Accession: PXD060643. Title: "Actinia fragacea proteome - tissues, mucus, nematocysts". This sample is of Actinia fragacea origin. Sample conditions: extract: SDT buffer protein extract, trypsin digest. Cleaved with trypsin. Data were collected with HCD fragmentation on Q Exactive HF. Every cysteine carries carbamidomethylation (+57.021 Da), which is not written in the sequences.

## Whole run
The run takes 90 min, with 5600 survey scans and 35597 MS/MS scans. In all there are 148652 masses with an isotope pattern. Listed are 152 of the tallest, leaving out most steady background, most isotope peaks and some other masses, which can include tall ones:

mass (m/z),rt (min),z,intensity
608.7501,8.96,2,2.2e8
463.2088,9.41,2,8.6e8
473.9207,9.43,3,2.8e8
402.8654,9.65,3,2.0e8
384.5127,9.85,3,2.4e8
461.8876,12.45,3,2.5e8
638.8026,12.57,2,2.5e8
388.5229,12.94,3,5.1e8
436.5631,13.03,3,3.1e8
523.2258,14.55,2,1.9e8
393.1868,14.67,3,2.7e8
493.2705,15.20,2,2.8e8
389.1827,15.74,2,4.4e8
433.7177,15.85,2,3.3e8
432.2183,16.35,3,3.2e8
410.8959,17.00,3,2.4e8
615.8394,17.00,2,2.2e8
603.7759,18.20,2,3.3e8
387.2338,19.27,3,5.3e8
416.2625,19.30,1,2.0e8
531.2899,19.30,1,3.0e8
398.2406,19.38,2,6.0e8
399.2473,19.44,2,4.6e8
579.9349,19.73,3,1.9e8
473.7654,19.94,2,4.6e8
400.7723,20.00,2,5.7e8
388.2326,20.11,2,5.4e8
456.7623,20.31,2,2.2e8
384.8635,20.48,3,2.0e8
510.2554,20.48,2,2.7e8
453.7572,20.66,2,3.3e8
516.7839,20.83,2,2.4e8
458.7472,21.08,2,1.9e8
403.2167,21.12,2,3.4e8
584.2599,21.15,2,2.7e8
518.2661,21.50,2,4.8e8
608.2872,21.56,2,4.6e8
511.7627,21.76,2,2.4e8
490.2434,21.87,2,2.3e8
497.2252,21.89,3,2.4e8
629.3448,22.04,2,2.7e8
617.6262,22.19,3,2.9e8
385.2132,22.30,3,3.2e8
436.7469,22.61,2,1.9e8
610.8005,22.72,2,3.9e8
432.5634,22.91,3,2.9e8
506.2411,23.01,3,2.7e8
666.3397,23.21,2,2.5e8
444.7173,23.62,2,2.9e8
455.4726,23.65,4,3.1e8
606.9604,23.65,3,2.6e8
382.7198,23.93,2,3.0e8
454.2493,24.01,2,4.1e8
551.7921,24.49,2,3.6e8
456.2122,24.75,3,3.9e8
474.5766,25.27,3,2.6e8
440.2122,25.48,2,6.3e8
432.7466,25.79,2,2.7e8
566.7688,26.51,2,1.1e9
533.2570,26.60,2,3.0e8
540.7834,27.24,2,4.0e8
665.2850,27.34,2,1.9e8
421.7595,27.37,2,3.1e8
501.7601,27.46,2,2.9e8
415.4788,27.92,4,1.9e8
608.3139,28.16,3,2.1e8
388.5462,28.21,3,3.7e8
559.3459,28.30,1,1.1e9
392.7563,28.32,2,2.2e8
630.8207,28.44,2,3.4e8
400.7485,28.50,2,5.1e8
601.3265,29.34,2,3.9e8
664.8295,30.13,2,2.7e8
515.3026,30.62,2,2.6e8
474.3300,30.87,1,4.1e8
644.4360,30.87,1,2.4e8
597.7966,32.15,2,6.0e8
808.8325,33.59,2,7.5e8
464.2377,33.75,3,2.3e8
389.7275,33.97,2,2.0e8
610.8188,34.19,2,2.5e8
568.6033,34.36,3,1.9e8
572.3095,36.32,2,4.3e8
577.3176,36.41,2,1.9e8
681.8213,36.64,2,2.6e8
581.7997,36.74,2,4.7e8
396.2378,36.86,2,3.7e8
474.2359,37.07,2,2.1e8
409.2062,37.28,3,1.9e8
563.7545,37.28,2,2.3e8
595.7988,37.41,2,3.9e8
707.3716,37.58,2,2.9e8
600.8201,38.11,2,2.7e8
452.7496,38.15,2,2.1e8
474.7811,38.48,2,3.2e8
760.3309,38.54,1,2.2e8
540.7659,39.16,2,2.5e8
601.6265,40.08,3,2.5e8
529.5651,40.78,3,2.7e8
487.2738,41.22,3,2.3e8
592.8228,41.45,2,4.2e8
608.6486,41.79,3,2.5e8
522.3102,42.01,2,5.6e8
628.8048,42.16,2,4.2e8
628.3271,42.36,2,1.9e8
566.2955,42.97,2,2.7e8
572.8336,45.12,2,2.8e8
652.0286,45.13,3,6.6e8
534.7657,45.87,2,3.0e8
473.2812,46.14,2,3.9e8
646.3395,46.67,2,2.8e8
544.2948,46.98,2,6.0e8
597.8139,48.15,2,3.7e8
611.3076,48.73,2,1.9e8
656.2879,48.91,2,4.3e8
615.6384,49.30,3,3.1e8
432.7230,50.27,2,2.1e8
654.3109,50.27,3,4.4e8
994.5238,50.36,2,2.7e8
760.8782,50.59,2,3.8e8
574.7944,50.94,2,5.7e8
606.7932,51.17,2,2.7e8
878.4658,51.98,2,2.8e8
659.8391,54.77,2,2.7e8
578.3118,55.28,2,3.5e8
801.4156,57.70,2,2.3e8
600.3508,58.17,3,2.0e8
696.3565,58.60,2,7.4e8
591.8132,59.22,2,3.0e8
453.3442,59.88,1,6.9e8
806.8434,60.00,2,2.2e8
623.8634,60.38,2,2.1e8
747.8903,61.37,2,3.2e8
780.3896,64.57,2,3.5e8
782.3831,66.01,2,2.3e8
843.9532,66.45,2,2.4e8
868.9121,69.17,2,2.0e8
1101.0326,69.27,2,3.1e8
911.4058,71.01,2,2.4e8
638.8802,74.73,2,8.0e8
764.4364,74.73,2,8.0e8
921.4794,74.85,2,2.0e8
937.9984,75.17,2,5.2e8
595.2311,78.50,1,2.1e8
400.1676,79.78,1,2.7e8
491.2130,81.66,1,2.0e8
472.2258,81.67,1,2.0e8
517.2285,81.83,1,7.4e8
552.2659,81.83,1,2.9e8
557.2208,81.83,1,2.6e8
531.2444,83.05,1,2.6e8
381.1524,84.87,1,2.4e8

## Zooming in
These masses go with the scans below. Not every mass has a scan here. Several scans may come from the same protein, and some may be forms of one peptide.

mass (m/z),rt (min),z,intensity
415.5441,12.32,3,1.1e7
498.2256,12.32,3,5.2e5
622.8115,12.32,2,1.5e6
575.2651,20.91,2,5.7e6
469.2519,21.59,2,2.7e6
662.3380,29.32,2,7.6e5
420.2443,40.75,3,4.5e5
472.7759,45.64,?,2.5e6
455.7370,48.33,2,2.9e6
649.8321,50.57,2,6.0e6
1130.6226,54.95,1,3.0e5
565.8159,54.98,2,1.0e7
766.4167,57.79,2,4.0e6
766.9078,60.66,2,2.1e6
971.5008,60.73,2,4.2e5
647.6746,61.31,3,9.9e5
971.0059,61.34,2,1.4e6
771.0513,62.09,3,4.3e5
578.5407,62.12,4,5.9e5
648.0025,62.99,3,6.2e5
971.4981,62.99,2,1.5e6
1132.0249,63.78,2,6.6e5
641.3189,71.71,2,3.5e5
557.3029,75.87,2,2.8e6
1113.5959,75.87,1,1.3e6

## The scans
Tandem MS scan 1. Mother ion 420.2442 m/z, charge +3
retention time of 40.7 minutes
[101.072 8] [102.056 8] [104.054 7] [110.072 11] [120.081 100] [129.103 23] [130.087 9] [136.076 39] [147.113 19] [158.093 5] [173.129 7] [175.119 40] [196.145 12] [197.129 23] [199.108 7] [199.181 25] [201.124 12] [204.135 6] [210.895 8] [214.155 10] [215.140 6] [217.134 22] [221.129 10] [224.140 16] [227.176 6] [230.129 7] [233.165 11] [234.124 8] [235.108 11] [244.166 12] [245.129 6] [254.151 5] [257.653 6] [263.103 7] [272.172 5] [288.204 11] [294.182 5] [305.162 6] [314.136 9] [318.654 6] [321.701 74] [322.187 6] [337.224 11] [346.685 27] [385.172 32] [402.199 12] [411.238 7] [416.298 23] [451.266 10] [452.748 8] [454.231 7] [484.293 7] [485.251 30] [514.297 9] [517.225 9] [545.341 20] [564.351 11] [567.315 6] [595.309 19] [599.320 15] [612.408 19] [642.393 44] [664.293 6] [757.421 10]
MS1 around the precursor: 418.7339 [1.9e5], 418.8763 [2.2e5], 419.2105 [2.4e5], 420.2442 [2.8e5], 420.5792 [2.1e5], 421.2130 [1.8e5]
Assignments: [(147.113, "y1"), (416.298, "y3"), (545.341, "y4"), (642.393, "y5"), (321.701, "y5(2+)"), (757.421, "y6"), (452.748, "y7(2+)"), (129.103, "y1-H2O"), (130.087, "y1-NH3"), (224.140, "b2-H2O"), (337.224, "b3-H2O"), (484.293, "b4-H2O"), (599.320, "b5-H2O"), (101.072, "a1"), (214.155, "a2"), (102.056, "imm(E)"), (120.081, "imm(F)")]
Proposed peptide: QLIFDPEIRK
Estimated probability: 0.99
Source protein: Endothelin-converting enzyme homolog isoform X1 (LOC116305239, A0A6P8IYD3, Actinia tenebrosa)

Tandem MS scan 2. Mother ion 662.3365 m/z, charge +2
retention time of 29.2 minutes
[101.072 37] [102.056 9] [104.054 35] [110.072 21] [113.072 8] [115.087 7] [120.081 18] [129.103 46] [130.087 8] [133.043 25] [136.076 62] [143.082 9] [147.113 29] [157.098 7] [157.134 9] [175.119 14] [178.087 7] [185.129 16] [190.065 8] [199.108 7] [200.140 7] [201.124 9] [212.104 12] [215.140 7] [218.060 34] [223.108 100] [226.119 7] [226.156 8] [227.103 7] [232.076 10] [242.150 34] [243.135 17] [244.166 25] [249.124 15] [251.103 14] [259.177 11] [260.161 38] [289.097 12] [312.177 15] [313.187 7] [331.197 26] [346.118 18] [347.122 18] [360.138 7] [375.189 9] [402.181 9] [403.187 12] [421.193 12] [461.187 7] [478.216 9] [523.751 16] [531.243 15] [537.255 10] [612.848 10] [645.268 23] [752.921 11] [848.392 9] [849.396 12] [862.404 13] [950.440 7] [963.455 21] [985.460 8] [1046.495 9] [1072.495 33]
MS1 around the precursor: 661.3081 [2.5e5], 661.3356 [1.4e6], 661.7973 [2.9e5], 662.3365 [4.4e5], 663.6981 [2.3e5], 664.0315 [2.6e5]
Assignments: -
Proposed peptide: not identified

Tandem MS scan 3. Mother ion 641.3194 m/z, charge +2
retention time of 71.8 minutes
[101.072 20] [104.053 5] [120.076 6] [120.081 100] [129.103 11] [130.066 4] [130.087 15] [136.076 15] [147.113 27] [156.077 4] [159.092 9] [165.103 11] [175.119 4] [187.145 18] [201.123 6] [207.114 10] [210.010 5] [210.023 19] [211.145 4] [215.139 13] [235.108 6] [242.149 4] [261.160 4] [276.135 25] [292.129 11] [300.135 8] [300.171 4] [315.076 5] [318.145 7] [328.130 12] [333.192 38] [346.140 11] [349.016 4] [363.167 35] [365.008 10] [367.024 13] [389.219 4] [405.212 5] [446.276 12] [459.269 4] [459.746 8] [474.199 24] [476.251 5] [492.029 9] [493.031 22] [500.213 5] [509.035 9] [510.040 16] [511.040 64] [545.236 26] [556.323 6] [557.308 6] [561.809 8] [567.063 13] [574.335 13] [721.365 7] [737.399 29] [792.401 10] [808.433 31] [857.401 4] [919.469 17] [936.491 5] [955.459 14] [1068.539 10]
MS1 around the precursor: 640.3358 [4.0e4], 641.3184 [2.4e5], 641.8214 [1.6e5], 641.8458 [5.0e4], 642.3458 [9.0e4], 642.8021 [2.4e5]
Assignments: [(147.113, "y1"), (333.192, "y2"), (446.276, "y3"), (574.335, "y4"), (737.399, "y5"), (808.433, "y6"), (936.491, "y7"), (346.140, "b3"), (474.199, "b4"), (545.236, "b5"), (129.103, "y1-H2O"), (130.087, "y1-NH3"), (556.323, "y4-H2O"), (557.308, "y4-NH3"), (919.469, "y7-NH3"), (328.130, "b3-H2O"), (318.145, "a3"), (207.114, "SF-CO internal"), (235.108, "SF internal"), (242.149, "QI internal"), (276.135, "FQ internal"), (292.129, "YQ internal"), (300.171, "IW internal"), (363.167, "SFQ internal"), (405.212, "YQI internal"), (476.251, "AYQI internal"), (101.072, "imm(Q)"), (120.081, "imm(F)"), (136.076, "imm(Y)"), (159.092, "imm(W)")]
Proposed peptide: (pyro)-QSFQAYQIWK
Estimated probability: 0.99
Source protein: Endothelin-converting enzyme homolog isoform X1 (LOC116305239, A0A6P8IYD3, Actinia tenebrosa)

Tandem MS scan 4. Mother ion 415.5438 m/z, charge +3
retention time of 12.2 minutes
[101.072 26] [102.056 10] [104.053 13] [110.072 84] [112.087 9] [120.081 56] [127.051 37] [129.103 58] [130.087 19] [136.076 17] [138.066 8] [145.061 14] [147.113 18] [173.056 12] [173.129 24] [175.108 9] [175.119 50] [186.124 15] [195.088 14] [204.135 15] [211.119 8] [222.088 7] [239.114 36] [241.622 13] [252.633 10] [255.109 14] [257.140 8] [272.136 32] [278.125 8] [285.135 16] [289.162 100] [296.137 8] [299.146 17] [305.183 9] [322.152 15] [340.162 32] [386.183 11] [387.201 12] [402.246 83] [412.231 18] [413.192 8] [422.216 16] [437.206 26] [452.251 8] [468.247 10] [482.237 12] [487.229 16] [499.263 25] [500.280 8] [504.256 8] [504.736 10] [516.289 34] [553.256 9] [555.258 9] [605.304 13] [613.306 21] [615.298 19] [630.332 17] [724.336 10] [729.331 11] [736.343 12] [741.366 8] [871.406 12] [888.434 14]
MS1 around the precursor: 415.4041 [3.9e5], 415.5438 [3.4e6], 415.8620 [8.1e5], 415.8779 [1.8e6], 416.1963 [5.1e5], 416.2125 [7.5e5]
Assignments: [(175.119, "y1"), (289.162, "y2"), (402.246, "y3"), (516.289, "y4"), (630.332, "y5"), (340.162, "b3"), (487.229, "b4"), (729.331, "b6"), (272.136, "y2-NH3"), (499.263, "y4-NH3"), (613.306, "y5-NH3"), (741.366, "y6-NH3"), (888.434, "y7-NH3"), (322.152, "b3-H2O"), (299.146, "b5-H2O(2+)"), (175.108, "a2"), (211.119, "TH-CO internal"), (239.114, "TH internal"), (257.140, "HF-CO internal"), (285.135, "HF internal"), (386.183, "THF internal"), (413.192, "HFQ internal"), (101.072, "imm(Q)"), (110.072, "imm(H)"), (112.087, "imm(R-NH3)"), (120.081, "imm(F)")]
Proposed peptide: TTHFQNNLNR
Estimated probability: 0.95
Source protein: Endothelin-converting enzyme homolog isoform X1 (LOC116305239, A0A6P8IYD3, Actinia tenebrosa)

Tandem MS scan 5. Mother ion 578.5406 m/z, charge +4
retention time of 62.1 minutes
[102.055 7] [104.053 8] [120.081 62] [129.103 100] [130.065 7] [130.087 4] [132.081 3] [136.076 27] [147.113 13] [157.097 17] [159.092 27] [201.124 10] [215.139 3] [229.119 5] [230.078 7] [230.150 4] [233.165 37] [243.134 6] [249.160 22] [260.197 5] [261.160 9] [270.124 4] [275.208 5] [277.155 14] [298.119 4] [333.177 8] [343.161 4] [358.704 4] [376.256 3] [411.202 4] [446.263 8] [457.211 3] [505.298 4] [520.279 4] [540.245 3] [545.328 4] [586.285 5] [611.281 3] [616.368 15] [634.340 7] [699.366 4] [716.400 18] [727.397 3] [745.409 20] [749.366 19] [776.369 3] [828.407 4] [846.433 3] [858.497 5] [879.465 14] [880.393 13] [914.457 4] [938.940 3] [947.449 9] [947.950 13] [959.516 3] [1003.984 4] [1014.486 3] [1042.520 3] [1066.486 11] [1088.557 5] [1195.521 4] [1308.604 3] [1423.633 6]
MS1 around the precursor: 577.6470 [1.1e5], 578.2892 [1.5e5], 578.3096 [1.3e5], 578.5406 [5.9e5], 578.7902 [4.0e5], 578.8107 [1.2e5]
Assignments: [(147.113, "y1"), (275.208, "y2"), (376.256, "y3"), (505.298, "y4"), (634.340, "y5"), (749.366, "y6"), (880.393, "y7"), (1066.486, "y8"), (1195.521, "y9"), (1308.604, "y10"), (1423.633, "y11"), (776.369, "y12(2+)"), (947.449, "y15(2+)"), (1003.984, "y16(2+)"), (157.097, "b2"), (130.087, "y1-NH3"), (938.940, "y15-NH3(2+)"), (129.103, "a2"), (201.124, "ID-CO internal"), (215.139, "IE-CO internal"), (229.119, "ID internal"), (230.078, "DN internal"), (230.150, "TK internal"), (233.165, "FI-CO internal"), (243.134, "IE internal"), (261.160, "FI internal"), (343.161, "IDN internal"), (102.055, "imm(E)"), (104.053, "imm(M)"), (120.081, "imm(F)"), (159.092, "imm(W)"), (947.950, "y15(2+) M+1")]
Proposed peptide: GVFIDNLKDIEWMDEETKK isolated at M+1
Estimated probability: 0.99
Source protein: Endothelin-converting enzyme homolog isoform X1 (LOC116305239, A0A6P8IYD3, Actinia tenebrosa)

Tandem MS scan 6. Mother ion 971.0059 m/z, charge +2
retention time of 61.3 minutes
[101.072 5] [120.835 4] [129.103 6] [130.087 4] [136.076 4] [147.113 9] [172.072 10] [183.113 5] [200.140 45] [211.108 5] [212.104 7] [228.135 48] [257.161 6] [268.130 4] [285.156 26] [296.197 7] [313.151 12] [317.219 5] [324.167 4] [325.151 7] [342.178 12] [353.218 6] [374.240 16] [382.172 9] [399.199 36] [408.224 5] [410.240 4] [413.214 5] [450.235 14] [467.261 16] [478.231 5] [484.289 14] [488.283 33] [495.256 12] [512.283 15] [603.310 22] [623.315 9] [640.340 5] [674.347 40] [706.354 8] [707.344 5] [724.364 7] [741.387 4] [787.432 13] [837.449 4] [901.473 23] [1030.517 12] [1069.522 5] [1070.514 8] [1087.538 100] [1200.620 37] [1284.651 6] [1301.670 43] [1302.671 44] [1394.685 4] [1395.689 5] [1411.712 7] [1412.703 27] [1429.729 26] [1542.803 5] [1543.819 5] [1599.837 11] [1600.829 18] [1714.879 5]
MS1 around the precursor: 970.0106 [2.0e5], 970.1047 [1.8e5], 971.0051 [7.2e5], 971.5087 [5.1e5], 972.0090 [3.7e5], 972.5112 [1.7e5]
Assignments: [(147.113, "y1"), (317.219, "y3"), (374.240, "y4"), (488.283, "y5"), (603.310, "y6"), (674.347, "y7"), (787.432, "y8"), (901.473, "y9"), (1030.517, "y10"), (1087.538, "y11"), (1200.620, "y12"), (1301.670, "y13"), (1429.729, "y14"), (1542.803, "y15"), (1599.837, "y16"), (228.135, "b2"), (342.178, "b3"), (399.199, "b4"), (512.283, "b5"), (640.340, "b6"), (741.387, "b7"), (129.103, "y1-H2O"), (130.087, "y1-NH3"), (1069.522, "y11-H2O"), (1070.514, "y11-NH3"), (1284.651, "y13-NH3"), (1411.712, "y14-H2O"), (1412.703, "y14-NH3"), (211.108, "b2-NH3"), (324.167, "b3-H2O"), (325.151, "b3-NH3"), (382.172, "b4-NH3"), (495.256, "b5-NH3"), (623.315, "b6-NH3"), (724.364, "b7-NH3"), (837.449, "b8-NH3"), (200.140, "a2"), (484.289, "a5"), (172.072, "NG internal"), (285.156, "LNG internal"), (413.214, "NGLQ internal"), (101.072, "imm(Q)"), (1302.671, "y13 M+1"), (1543.819, "y15 M+1"), (1600.829, "y16 M+1")]
Proposed peptide: NLNGLQTLGENIADNGGIK
Estimated probability: 0.99
Source protein: Endothelin-converting enzyme homolog isoform X1 (LOC116305239, A0A6P8IYD3, Actinia tenebrosa)

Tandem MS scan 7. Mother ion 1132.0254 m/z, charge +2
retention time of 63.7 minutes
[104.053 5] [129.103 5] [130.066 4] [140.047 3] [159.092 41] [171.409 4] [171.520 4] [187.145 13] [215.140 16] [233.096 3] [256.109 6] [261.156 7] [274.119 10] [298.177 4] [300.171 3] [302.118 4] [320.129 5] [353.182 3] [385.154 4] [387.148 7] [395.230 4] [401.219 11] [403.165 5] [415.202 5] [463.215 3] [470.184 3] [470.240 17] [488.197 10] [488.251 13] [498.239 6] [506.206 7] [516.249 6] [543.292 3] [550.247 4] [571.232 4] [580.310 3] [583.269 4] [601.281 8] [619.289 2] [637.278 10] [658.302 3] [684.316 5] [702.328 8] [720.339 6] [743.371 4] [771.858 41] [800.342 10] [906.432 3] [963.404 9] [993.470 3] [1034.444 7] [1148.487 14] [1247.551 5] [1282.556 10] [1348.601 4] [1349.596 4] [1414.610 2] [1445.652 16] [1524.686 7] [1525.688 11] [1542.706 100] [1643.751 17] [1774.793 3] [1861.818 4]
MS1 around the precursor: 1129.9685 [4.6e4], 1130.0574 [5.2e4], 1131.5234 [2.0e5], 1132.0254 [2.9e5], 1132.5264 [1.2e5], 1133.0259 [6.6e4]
Assignments: [(261.156, "y2"), (463.215, "y4"), (550.247, "y5"), (637.278, "y6"), (800.342, "y7"), (963.404, "y8"), (1034.444, "y9"), (1148.487, "y10"), (1247.551, "y11"), (1348.601, "y12"), (1445.652, "y13"), (1542.706, "y14"), (771.858, "y14(2+)"), (1643.751, "y15"), (1774.793, "y16"), (1861.818, "y17"), (215.140, "b2"), (401.219, "b3"), (488.251, "b4"), (619.289, "b5"), (720.339, "b6"), (129.103, "y1-H2O"), (1524.686, "y14-H2O"), (1525.688, "y14-NH3"), (470.240, "b4-H2O"), (601.281, "b5-H2O"), (702.328, "b6-H2O"), (187.145, "a2"), (233.096, "MT internal"), (256.109, "WS-H2O internal"), (274.119, "WS internal"), (298.177, "PTV internal"), (300.171, "IW internal"), (302.118, "SMT-H2O internal"), (320.129, "SMT internal"), (395.230, "PPTV internal"), (506.206, "WSMT internal"), (580.310, "PPTVNA internal"), (104.053, "imm(M)"), (159.092, "imm(W)"), (1349.596, "y12 M+1")]
Proposed peptide: TIWSMTPPTVNAYYSSSDNK isolated at M+1
Estimated probability: 0.99
Source protein: Endothelin-converting enzyme homolog isoform X1 (LOC116305239, A0A6P8IYD3, Actinia tenebrosa)

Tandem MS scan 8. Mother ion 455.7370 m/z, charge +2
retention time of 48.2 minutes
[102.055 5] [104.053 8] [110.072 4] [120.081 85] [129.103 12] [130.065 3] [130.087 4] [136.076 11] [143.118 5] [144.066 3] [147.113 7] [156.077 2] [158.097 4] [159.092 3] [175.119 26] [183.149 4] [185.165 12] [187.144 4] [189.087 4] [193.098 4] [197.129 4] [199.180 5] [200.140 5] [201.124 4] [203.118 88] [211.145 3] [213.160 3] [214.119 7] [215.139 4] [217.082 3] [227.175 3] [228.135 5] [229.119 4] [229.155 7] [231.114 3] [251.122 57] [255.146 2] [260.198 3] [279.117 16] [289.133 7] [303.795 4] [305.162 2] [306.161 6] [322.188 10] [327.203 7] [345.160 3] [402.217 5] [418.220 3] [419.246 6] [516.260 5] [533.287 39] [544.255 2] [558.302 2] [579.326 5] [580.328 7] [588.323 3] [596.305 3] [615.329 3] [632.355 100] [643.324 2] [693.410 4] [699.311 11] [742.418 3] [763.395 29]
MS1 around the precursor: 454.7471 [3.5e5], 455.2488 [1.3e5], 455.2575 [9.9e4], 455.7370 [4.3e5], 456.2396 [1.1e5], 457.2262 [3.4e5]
Assignments: [(175.119, "y1"), (306.161, "y2"), (419.246, "y3"), (533.287, "y4"), (632.355, "y5"), (763.395, "y6"), (279.117, "b2"), (289.133, "y2-NH3"), (402.217, "y3-NH3"), (516.260, "y4-NH3"), (615.329, "y5-NH3"), (251.122, "a2"), (200.140, "NL-CO internal"), (214.119, "VN internal"), (228.135, "NL internal"), (231.114, "MV internal"), (327.203, "VNL internal"), (345.160, "MVN internal"), (104.053, "imm(M)"), (120.081, "imm(F)")]
Proposed peptide: FMVNLMR
Estimated probability: 0.99
Source protein: Endothelin-converting enzyme homolog isoform X1 (LOC116305239, A0A6P8IYD3, Actinia tenebrosa)

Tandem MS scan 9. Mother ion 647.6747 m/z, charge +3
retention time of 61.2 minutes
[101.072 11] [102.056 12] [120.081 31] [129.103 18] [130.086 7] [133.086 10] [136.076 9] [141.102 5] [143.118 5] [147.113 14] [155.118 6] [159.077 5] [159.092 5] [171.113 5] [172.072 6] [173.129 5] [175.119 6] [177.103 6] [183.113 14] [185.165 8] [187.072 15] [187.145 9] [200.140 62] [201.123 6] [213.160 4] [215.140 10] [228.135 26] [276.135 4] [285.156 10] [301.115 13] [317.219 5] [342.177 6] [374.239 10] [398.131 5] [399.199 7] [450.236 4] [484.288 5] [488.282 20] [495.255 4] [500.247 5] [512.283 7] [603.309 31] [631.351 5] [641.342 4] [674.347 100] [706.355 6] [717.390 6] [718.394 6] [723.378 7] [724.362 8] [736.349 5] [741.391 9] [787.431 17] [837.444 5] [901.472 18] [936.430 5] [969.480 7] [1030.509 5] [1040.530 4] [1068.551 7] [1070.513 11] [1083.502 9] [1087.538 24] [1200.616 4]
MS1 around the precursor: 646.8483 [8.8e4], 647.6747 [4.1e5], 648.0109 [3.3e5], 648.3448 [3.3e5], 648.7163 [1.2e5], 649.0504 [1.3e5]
The same neutral mass as scan 6, at another charge and at about the same time. Shared peaks include scan 6's y5, y6, y7, y8, y9, y10, y11 and y12.
Assignments: [(147.113, "y1"), (317.219, "y3"), (374.239, "y4"), (488.282, "y5"), (603.309, "y6"), (674.347, "y7"), (787.431, "y8"), (901.472, "y9"), (1030.509, "y10"), (1087.538, "y11"), (1200.616, "y12"), (228.135, "b2"), (342.177, "b3"), (399.199, "b4"), (512.283, "b5"), (741.391, "b7"), (1040.530, "b10"), (129.103, "y1-H2O"), (130.086, "y1-NH3"), (1070.513, "y11-NH3"), (495.255, "b5-NH3"), (723.378, "b7-H2O"), (724.362, "b7-NH3"), (837.444, "b8-NH3"), (200.140, "a2"), (484.288, "a5"), (143.118, "GL-CO internal"), (159.077, "GE-CO internal"), (171.113, "GL internal"), (172.072, "NG internal"), (187.072, "GE internal"), (187.145, "TL-CO internal"), (215.140, "TL internal"), (285.156, "LNG internal"), (301.115, "GEN internal"), (101.072, "imm(Q)"), (102.056, "imm(E)")]
Proposed peptide: NLNGLQTLGENIADNGGIK
Estimated probability: 0.99
Source protein: Endothelin-converting enzyme homolog isoform X1 (LOC116305239, A0A6P8IYD3, Actinia tenebrosa)

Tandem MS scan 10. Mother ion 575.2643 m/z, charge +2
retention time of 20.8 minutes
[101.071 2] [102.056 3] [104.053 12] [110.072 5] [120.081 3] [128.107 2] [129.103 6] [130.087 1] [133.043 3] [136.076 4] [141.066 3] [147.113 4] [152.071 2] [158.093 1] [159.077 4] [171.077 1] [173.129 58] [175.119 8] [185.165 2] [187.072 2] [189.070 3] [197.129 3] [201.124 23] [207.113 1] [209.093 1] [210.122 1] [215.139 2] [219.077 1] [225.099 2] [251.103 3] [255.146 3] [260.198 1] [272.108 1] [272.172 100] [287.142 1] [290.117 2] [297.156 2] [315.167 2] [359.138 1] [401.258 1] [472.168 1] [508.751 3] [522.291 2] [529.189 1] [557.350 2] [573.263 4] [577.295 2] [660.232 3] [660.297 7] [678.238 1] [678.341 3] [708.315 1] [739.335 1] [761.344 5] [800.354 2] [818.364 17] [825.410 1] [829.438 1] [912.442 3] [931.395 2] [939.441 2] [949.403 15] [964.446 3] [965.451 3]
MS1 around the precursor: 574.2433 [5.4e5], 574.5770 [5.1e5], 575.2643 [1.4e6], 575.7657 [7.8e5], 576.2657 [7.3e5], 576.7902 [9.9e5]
Assignments: [(175.119, "y1"), (272.172, "y2"), (573.263, "y5"), (660.297, "y6"), (761.344, "y7"), (818.364, "y8"), (949.403, "y9"), (201.124, "b2"), (158.093, "y1-NH3"), (255.146, "y2-NH3"), (800.354, "y8-H2O"), (931.395, "y9-H2O"), (173.129, "a2"), (141.066, "GT-H2O internal"), (159.077, "GT internal"), (187.072, "GE internal"), (189.070, "MG internal"), (272.108, "MGT-H2O internal"), (290.117, "MGT internal"), (102.056, "imm(E)"), (104.053, "imm(M)")]
Proposed peptide: SIMGTSGEDPR
Estimated probability: 0.99
Source protein: Endothelin-converting enzyme homolog isoform X1 (LOC116305239, A0A6P8IYD3, Actinia tenebrosa)

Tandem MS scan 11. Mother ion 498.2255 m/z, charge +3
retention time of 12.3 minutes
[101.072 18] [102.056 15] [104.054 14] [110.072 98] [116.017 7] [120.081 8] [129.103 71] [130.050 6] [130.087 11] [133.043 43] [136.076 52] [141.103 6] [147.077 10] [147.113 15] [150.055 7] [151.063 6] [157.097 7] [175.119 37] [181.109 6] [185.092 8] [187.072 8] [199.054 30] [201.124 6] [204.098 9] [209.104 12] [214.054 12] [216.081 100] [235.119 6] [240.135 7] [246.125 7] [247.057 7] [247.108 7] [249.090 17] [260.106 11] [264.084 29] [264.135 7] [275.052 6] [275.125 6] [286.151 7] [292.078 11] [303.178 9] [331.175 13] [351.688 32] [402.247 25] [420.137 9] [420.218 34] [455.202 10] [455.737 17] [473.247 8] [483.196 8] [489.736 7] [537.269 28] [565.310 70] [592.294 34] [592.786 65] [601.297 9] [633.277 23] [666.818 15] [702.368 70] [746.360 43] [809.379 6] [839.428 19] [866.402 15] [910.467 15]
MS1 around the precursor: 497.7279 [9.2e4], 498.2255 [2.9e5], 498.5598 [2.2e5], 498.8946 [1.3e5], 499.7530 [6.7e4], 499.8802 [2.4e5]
Assignments: [(175.119, "y1"), (303.178, "y2"), (402.247, "y3"), (565.310, "y4"), (702.368, "y5"), (351.688, "y5(2+)"), (839.428, "y6"), (420.218, "y6(2+)"), (910.467, "y7"), (455.737, "y7(2+)"), (537.269, "y8(2+)"), (601.297, "y9(2+)"), (666.818, "y10(2+)"), (292.078, "b2"), (420.137, "b3"), (286.151, "y2-NH3"), (592.786, "y9-NH3(2+)"), (133.043, "a1"), (264.084, "a2"), (181.109, "AH-CO internal"), (209.104, "AH internal"), (260.106, "MQ internal"), (275.125, "HH internal"), (101.072, "imm(Q)"), (104.054, "imm(M)"), (110.072, "imm(H)"), (136.076, "imm(Y)")]
Proposed peptide: CMQYAHHYVQR
Estimated probability: 0.99
Source protein: Gelsolin-like protein 1 (LOC116300251, A0A6P8IEX9, Actinia tenebrosa)

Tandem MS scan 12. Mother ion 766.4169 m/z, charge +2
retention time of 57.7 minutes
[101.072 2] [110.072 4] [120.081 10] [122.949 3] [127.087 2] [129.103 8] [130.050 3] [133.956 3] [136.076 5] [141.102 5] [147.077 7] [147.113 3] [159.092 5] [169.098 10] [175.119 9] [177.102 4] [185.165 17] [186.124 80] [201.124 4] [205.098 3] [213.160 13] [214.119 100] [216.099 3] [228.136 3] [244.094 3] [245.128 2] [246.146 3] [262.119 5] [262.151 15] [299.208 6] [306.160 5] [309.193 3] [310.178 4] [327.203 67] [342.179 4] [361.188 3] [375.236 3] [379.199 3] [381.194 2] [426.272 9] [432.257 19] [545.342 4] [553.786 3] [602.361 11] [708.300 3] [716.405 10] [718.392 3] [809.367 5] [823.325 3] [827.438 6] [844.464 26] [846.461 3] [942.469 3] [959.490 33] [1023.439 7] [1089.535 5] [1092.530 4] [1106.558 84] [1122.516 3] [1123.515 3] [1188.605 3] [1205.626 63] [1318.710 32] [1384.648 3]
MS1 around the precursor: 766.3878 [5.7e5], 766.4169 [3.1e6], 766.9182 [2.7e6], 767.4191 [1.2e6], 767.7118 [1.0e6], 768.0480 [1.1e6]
Assignments: [(175.119, "y1"), (262.151, "y2"), (375.236, "y3"), (432.257, "y4"), (545.342, "y5"), (602.361, "y6"), (716.405, "y7"), (844.464, "y8"), (959.490, "y9"), (1106.558, "y10"), (553.786, "y10(2+)"), (1205.626, "y11"), (1318.710, "y12"), (214.119, "b2"), (327.203, "b3"), (426.272, "b4"), (827.438, "y8-NH3"), (942.469, "y9-NH3"), (1089.535, "y10-NH3"), (1188.605, "y11-NH3"), (309.193, "b3-H2O"), (310.178, "b3-NH3"), (186.124, "a2"), (299.208, "a3"), (185.165, "VI-CO internal"), (201.124, "IS internal"), (213.160, "VI internal"), (216.099, "DQ-CO internal"), (228.136, "GIG internal"), (244.094, "DQ internal"), (342.179, "NGIG internal"), (101.072, "imm(Q)"), (120.081, "imm(F)")]
Proposed peptide: NVIVFDQNGIGISR
Estimated probability: 0.99
Source protein: Endothelin-converting enzyme homolog isoform X1 (LOC116305239, A0A6P8IYD3, Actinia tenebrosa)
Apparently also in the isolation window: GFGFVTVDSAEDMR (2+), giving b2 205.098, b3 262.119, y2 306.160, y6 708.300, y7 823.325, y9 1023.439, y10 1122.516

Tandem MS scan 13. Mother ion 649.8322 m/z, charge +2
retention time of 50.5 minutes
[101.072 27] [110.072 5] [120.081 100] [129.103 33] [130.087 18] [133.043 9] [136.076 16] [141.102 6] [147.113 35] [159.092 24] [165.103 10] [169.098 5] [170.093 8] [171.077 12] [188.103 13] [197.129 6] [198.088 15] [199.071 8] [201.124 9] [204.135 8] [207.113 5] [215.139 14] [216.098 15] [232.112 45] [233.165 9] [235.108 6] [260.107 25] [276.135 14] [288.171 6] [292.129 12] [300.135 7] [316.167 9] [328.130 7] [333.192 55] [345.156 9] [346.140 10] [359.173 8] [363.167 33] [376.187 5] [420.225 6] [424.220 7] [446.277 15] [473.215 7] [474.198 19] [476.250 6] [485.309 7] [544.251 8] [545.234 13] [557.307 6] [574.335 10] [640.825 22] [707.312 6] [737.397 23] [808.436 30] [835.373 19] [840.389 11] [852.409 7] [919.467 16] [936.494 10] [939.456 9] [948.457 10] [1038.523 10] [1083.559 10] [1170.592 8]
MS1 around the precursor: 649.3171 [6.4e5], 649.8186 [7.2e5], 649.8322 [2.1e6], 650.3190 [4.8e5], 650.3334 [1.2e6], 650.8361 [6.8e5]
Relative to scan 3, the neutral mass is about 17.03 Da heavier. Recurring here: that scan's y1, y2, y3, y4, y5, y6 and y7. Shifted by that mass: scan 3's b3 to 363.167.
Assignments: [(147.113, "y1"), (333.192, "y2"), (446.277, "y3"), (574.335, "y4"), (737.397, "y5"), (808.436, "y6"), (936.494, "y7"), (1083.559, "y8"), (1170.592, "y9"), (216.098, "b2"), (363.167, "b3"), (129.103, "y1-H2O"), (130.087, "y1-NH3"), (316.167, "y2-NH3"), (557.307, "y4-NH3"), (919.467, "y7-NH3"), (198.088, "b2-H2O"), (199.071, "b2-NH3"), (345.156, "b3-H2O"), (346.140, "b3-NH3"), (473.215, "b4-H2O"), (474.198, "b4-NH3"), (544.251, "b5-H2O"), (545.234, "b5-NH3"), (707.312, "b6-H2O"), (835.373, "b7-H2O"), (948.457, "b8-H2O"), (101.072, "a1"), (188.103, "a2"), (640.825, "p-H2O(2+)"), (207.113, "SF-CO internal"), (235.108, "SF internal"), (276.135, "FQ internal"), (292.129, "YQ internal"), (476.250, "AYQI internal"), (120.081, "imm(F)"), (136.076, "imm(Y)"), (159.092, "imm(W)")]
Proposed peptide: QSFQAYQIWK
Estimated probability: 0.99
Source protein: Endothelin-converting enzyme homolog isoform X1 (LOC116305239, A0A6P8IYD3, Actinia tenebrosa)

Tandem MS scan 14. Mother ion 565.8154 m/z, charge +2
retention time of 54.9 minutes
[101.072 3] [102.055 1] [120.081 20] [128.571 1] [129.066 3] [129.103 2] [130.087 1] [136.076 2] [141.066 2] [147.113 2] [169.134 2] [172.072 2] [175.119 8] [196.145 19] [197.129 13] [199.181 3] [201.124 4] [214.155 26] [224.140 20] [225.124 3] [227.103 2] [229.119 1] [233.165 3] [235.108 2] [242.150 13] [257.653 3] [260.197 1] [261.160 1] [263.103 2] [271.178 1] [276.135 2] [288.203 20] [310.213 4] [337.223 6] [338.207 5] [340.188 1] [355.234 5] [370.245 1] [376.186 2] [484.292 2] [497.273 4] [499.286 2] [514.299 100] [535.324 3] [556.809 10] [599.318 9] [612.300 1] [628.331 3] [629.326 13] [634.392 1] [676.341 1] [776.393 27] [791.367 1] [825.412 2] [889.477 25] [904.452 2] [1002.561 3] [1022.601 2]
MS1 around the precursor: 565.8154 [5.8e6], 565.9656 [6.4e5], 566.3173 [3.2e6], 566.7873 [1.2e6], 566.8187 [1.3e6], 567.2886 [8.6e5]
Compared with scan 1, this peptide measures about 128.09 Da lighter. Shifted by that mass, divided by the ion's charge: that scan's y3 to 288.203 (y2 here), y5 to 514.299 (y4 here), y5(2+) to 257.653 (y4(2+) here), y6 to 629.326 (y5 here).
Assignments: [(175.119, "y1"), (288.203, "y2"), (514.299, "y4"), (257.653, "y4(2+)"), (629.326, "y5"), (776.393, "y6"), (889.477, "y7"), (1002.561, "y8"), (242.150, "b2"), (355.234, "b3"), (271.178, "y2-NH3"), (497.273, "y4-NH3"), (612.300, "y5-NH3"), (224.140, "b2-H2O"), (225.124, "b2-NH3"), (337.223, "b3-H2O"), (338.207, "b3-NH3"), (484.292, "b4-H2O"), (599.318, "b5-H2O"), (825.412, "b7-H2O"), (101.072, "a1"), (214.155, "a2"), (556.809, "p-H2O(2+)"), (227.103, "PE internal"), (233.165, "IF-CO internal"), (235.108, "FD-CO internal"), (261.160, "IF internal"), (263.103, "FD internal"), (340.188, "PEI internal"), (376.186, "IFD internal"), (102.055, "imm(E)"), (120.081, "imm(F)")]
Proposed peptide: QLIFDPEIR
Estimated probability: 0.99
Source protein: Endothelin-converting enzyme homolog isoform X1 (LOC116305239, A0A6P8IYD3, Actinia tenebrosa)

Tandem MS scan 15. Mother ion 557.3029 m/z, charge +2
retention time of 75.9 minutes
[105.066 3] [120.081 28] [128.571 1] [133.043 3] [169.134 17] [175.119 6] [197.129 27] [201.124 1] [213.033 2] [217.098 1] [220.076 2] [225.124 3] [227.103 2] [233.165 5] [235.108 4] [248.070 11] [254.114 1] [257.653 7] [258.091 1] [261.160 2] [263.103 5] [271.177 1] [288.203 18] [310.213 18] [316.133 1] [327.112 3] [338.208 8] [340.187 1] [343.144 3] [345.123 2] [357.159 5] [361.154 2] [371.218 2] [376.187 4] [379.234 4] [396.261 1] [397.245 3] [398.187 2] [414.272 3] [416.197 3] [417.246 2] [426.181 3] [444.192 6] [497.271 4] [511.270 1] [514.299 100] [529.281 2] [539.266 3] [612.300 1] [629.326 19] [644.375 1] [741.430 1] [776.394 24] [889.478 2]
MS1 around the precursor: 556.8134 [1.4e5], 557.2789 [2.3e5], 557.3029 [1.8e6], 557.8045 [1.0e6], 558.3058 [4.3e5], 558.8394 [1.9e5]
Against scan 14, this peptide measures about 17.02 Da lighter. Shared peaks include scan 14's y1, y2, y4, y4(2+), y5, y6 and y7. Moved by the same mass: scan 14's b2 to 225.124, b3 to 338.208.
Assignments: [(175.119, "y1"), (288.203, "y2"), (417.246, "y3"), (514.299, "y4"), (257.653, "y4(2+)"), (629.326, "y5"), (776.394, "y6"), (889.478, "y7"), (225.124, "b2"), (338.208, "b3"), (271.177, "y2-NH3"), (497.271, "y4-NH3"), (612.300, "y5-NH3"), (197.129, "a2"), (310.213, "a3"), (227.103, "PE internal"), (233.165, "IF-CO internal"), (235.108, "FD-CO internal"), (261.160, "IF internal"), (263.103, "FD internal"), (340.187, "PEI internal"), (376.187, "IFD internal"), (120.081, "imm(F)")]
Proposed peptide: (pyro)-QLIFDPEIR
Estimated probability: 0.99
Source protein: Endothelin-converting enzyme homolog isoform X1 (LOC116305239, A0A6P8IYD3, Actinia tenebrosa)

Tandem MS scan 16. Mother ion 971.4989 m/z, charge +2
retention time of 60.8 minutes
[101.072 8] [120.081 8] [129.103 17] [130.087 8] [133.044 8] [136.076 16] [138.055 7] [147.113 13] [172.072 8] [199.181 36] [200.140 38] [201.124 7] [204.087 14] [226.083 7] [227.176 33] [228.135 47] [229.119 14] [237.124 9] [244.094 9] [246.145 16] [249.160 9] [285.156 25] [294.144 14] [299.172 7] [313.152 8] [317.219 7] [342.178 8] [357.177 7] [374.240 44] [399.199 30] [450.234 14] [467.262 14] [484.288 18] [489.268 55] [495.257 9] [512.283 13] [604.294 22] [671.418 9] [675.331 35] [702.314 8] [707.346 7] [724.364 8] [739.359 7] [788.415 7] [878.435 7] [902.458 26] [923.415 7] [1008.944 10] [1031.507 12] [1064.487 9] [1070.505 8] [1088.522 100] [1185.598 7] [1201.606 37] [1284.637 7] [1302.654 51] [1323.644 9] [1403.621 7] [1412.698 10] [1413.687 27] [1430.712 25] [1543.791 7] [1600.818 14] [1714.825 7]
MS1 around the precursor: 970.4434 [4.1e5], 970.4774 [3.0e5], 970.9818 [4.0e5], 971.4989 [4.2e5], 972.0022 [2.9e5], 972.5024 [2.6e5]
Compared with scan 9, this peptide measures about 0.98 Da heavier. Shared peaks include scan 9's b2, b3, b4, b5, y1, y3 and y4. Moved by the same mass: scan 9's y5 to 489.268, y6 to 604.294, y7 to 675.331, y8 to 788.415, y9 to 902.458.
Assignments: [(147.113, "y1"), (317.219, "y3"), (374.240, "y4"), (489.268, "y5"), (604.294, "y6"), (675.331, "y7"), (788.415, "y8"), (902.458, "y9"), (1031.507, "y10"), (1088.522, "y11"), (1201.606, "y12"), (1302.654, "y13"), (1430.712, "y14"), (1543.791, "y15"), (1600.818, "y16"), (228.135, "b2"), (342.178, "b3"), (399.199, "b4"), (512.283, "b5"), (129.103, "y1-H2O"), (130.087, "y1-NH3"), (1070.505, "y11-H2O"), (1284.637, "y13-H2O"), (1412.698, "y14-H2O"), (1413.687, "y14-NH3"), (707.346, "y14-NH3(2+)"), (495.257, "b5-NH3"), (724.364, "b7-NH3"), (200.140, "a2"), (484.288, "a5"), (172.072, "NG internal"), (226.083, "EN-H2O internal"), (244.094, "EN internal"), (285.156, "LNG internal"), (299.172, "GLQ internal"), (357.177, "ENI internal"), (101.072, "imm(Q)")]
Proposed peptide: NLNGLQTLGENIADN(deam)GGIK
Estimated probability: 0.99
Source protein: Endothelin-converting enzyme homolog isoform X1 (LOC116305239, A0A6P8IYD3, Actinia tenebrosa)

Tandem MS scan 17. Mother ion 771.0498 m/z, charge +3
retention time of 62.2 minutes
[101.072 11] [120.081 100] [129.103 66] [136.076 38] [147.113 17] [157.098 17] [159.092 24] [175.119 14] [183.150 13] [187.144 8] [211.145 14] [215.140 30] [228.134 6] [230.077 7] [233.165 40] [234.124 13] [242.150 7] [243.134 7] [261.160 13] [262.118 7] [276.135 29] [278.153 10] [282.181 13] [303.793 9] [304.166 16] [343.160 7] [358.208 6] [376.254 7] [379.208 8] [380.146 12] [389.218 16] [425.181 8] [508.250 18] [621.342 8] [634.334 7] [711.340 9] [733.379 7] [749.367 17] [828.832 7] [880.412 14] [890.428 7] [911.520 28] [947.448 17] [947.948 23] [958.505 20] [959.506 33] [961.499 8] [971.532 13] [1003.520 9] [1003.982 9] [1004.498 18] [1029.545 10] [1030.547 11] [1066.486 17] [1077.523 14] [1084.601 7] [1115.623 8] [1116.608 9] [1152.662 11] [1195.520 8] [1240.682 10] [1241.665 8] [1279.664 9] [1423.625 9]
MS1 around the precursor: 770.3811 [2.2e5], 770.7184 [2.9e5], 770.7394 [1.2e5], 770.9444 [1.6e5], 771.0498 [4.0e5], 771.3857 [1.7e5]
Assignments: [(147.113, "y1"), (376.254, "y3"), (634.334, "y5"), (749.367, "y6"), (880.412, "y7"), (1066.486, "y8"), (1195.520, "y9"), (1423.625, "y11"), (947.448, "y15(2+)"), (1003.982, "y16(2+)"), (1077.523, "y17(2+)"), (157.098, "b2"), (304.166, "b3"), (1115.623, "b10"), (129.103, "a2"), (343.160, "IDN internal"), (120.081, "imm(F)"), (159.092, "imm(W)"), (947.948, "y15(2+) M+1")]
Proposed peptide: GVFIDNLKDIEWMDEETKK isolated at M+1
Estimated probability: 0.95
Source protein: Endothelin-converting enzyme homolog isoform X1 (LOC116305239, A0A6P8IYD3, Actinia tenebrosa)

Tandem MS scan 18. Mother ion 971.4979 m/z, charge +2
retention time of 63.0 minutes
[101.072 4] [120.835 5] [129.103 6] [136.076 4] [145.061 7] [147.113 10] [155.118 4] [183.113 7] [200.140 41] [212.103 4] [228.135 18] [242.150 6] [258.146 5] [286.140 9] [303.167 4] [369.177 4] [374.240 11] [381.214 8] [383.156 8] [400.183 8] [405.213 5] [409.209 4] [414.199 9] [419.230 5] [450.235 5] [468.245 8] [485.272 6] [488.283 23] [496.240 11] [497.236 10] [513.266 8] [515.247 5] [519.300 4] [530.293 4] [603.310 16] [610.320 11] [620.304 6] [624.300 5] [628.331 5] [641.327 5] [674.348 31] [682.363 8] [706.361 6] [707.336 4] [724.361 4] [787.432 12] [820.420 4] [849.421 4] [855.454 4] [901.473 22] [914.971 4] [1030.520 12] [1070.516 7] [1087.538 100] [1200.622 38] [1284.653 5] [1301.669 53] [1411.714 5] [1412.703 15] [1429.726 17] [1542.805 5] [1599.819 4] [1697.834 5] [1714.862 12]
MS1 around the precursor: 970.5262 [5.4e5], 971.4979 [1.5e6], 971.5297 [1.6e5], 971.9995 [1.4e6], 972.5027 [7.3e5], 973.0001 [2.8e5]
The same precursor as scan 16, but 2 min later. A modification may sit on another residue here, which would move the fragments between the two sites. Shared peaks include that scan's b2, y1 and y4.
Assignments: [(147.113, "y1"), (374.240, "y4"), (488.283, "y5"), (603.310, "y6"), (674.348, "y7"), (787.432, "y8"), (901.473, "y9"), (1030.520, "y10"), (1087.538, "y11"), (1200.622, "y12"), (1301.669, "y13"), (1429.726, "y14"), (1542.805, "y15"), (1714.862, "y17"), (228.135, "b2"), (400.183, "b4"), (513.266, "b5"), (641.327, "b6"), (855.454, "b8"), (129.103, "y1-H2O"), (1070.516, "y11-NH3"), (1284.653, "y13-NH3"), (1411.714, "y14-H2O"), (1412.703, "y14-NH3"), (706.361, "y14-H2O(2+)"), (1697.834, "y17-NH3"), (849.421, "y17-NH3(2+)"), (383.156, "b4-NH3"), (496.240, "b5-NH3"), (624.300, "b6-NH3"), (724.361, "b7-H2O"), (200.140, "a2"), (485.272, "a5"), (242.150, "LQ internal"), (286.140, "LN(deam)G internal"), (414.199, "N(deam)GLQ internal"), (101.072, "imm(Q)")]
Proposed peptide: NLN(deam)GLQTLGENIADNGGIK
Estimated probability: 0.98
Source protein: Endothelin-converting enzyme homolog isoform X1 (LOC116305239, A0A6P8IYD3, Actinia tenebrosa)

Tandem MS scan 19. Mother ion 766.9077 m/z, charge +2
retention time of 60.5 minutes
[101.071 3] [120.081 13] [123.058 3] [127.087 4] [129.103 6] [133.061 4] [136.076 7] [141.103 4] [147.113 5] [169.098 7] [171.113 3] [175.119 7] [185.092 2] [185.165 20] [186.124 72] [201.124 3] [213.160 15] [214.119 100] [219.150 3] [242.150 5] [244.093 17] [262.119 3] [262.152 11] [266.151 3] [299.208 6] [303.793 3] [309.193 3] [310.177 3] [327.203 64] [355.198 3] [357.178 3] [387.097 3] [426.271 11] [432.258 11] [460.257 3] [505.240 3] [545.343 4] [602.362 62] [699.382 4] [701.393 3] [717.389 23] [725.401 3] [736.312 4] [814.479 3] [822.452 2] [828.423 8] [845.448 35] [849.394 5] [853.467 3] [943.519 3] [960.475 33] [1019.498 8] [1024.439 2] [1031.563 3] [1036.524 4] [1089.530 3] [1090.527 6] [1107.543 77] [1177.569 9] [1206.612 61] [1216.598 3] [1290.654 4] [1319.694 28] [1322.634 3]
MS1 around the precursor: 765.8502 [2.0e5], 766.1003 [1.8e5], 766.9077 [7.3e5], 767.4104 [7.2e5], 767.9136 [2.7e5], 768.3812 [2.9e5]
Compared with scan 12, the neutral mass is about 0.98 Da heavier. The peaks in common include that scan's b2, b3, b4, y1, y2, y4, y5 and y6. Shifted by that mass: scan 12's y7 to 717.389, y8 to 845.448, y9 to 960.475, y10 to 1107.543, y11 to 1206.612.
Assignments: [(175.119, "y1"), (262.152, "y2"), (432.258, "y4"), (545.343, "y5"), (602.362, "y6"), (717.389, "y7"), (845.448, "y8"), (960.475, "y9"), (1107.543, "y10"), (1206.612, "y11"), (1319.694, "y12"), (214.119, "b2"), (327.203, "b3"), (426.271, "b4"), (699.382, "y7-H2O"), (828.423, "y8-NH3"), (1089.530, "y10-H2O"), (1090.527, "y10-NH3"), (309.193, "b3-H2O"), (310.177, "b3-NH3"), (186.124, "a2"), (299.208, "a3"), (171.113, "GI internal"), (185.165, "VI-CO internal"), (201.124, "IS internal"), (213.160, "VI internal"), (244.093, "DQ internal"), (101.071, "imm(Q)"), (120.081, "imm(F)")]
Proposed peptide: NVIVFDQN(deam)GIGISR
Estimated probability: 0.99
Source protein: Endothelin-converting enzyme homolog isoform X1 (LOC116305239, A0A6P8IYD3, Actinia tenebrosa)

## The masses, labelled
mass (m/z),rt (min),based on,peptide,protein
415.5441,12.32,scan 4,TTHFQNNLNR,Endothelin-converting enzyme homolog isoform X1 (A0A6P8IYD3)
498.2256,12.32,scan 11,CMQYAHHYVQR,Gelsolin-like protein 1 (A0A6P8IEX9)
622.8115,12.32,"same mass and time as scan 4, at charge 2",TTHFQNNLNR,Endothelin-converting enzyme homolog isoform X1 (A0A6P8IYD3)
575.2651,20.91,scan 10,SIMGTSGEDPR,Endothelin-converting enzyme homolog isoform X1 (A0A6P8IYD3)
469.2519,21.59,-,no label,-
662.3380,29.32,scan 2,no label,-
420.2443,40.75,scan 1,QLIFDPEIRK,Endothelin-converting enzyme homolog isoform X1 (A0A6P8IYD3)
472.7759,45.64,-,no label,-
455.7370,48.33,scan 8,FMVNLMR,Endothelin-converting enzyme homolog isoform X1 (A0A6P8IYD3)
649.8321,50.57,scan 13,QSFQAYQIWK,Endothelin-converting enzyme homolog isoform X1 (A0A6P8IYD3)
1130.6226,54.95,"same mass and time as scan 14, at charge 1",QLIFDPEIR,Endothelin-converting enzyme homolog isoform X1 (A0A6P8IYD3)
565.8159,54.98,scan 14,QLIFDPEIR,Endothelin-converting enzyme homolog isoform X1 (A0A6P8IYD3)
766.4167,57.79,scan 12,NVIVFDQNGIGISR,Endothelin-converting enzyme homolog isoform X1 (A0A6P8IYD3)
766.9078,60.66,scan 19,NVIVFDQN(deam)GIGISR,Endothelin-converting enzyme homolog isoform X1 (A0A6P8IYD3)
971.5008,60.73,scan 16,NLNGLQTLGENIADN(deam)GGIK,Endothelin-converting enzyme homolog isoform X1 (A0A6P8IYD3)
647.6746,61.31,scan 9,NLNGLQTLGENIADNGGIK,Endothelin-converting enzyme homolog isoform X1 (A0A6P8IYD3)
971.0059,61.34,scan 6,NLNGLQTLGENIADNGGIK,Endothelin-converting enzyme homolog isoform X1 (A0A6P8IYD3)
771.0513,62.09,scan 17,GVFIDNLKDIEWMDEETKK isolated at M+1,Endothelin-converting enzyme homolog isoform X1 (A0A6P8IYD3)
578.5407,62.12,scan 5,GVFIDNLKDIEWMDEETKK isolated at M+1,Endothelin-converting enzyme homolog isoform X1 (A0A6P8IYD3)
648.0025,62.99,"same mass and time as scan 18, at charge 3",NLN(deam)GLQTLGENIADNGGIK,Endothelin-converting enzyme homolog isoform X1 (A0A6P8IYD3)
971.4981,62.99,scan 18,NLN(deam)GLQTLGENIADNGGIK,Endothelin-converting enzyme homolog isoform X1 (A0A6P8IYD3)
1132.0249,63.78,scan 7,TIWSMTPPTVNAYYSSSDNK isolated at M+1,Endothelin-converting enzyme homolog isoform X1 (A0A6P8IYD3)
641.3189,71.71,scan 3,(pyro)-QSFQAYQIWK,Endothelin-converting enzyme homolog isoform X1 (A0A6P8IYD3)
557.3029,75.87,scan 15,(pyro)-QLIFDPEIR,Endothelin-converting enzyme homolog isoform X1 (A0A6P8IYD3)
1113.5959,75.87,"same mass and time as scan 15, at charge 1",(pyro)-QLIFDPEIR,Endothelin-converting enzyme homolog isoform X1 (A0A6P8IYD3)

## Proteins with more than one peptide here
- Scans 1, 3, 4, 5, 6, 7, 8, 9, 10, 12, 13, 14, 15, 16, 17, 18 and 19: 10 peptides of Endothelin-converting enzyme homolog isoform X1 (LOC116305239, A0A6P8IYD3, Actinia tenebrosa). These scans cover residues 171-180, 267-280, 300-306, 438-448, 490-508, 545-554, 573-592 and 675-703 of its 788 residues.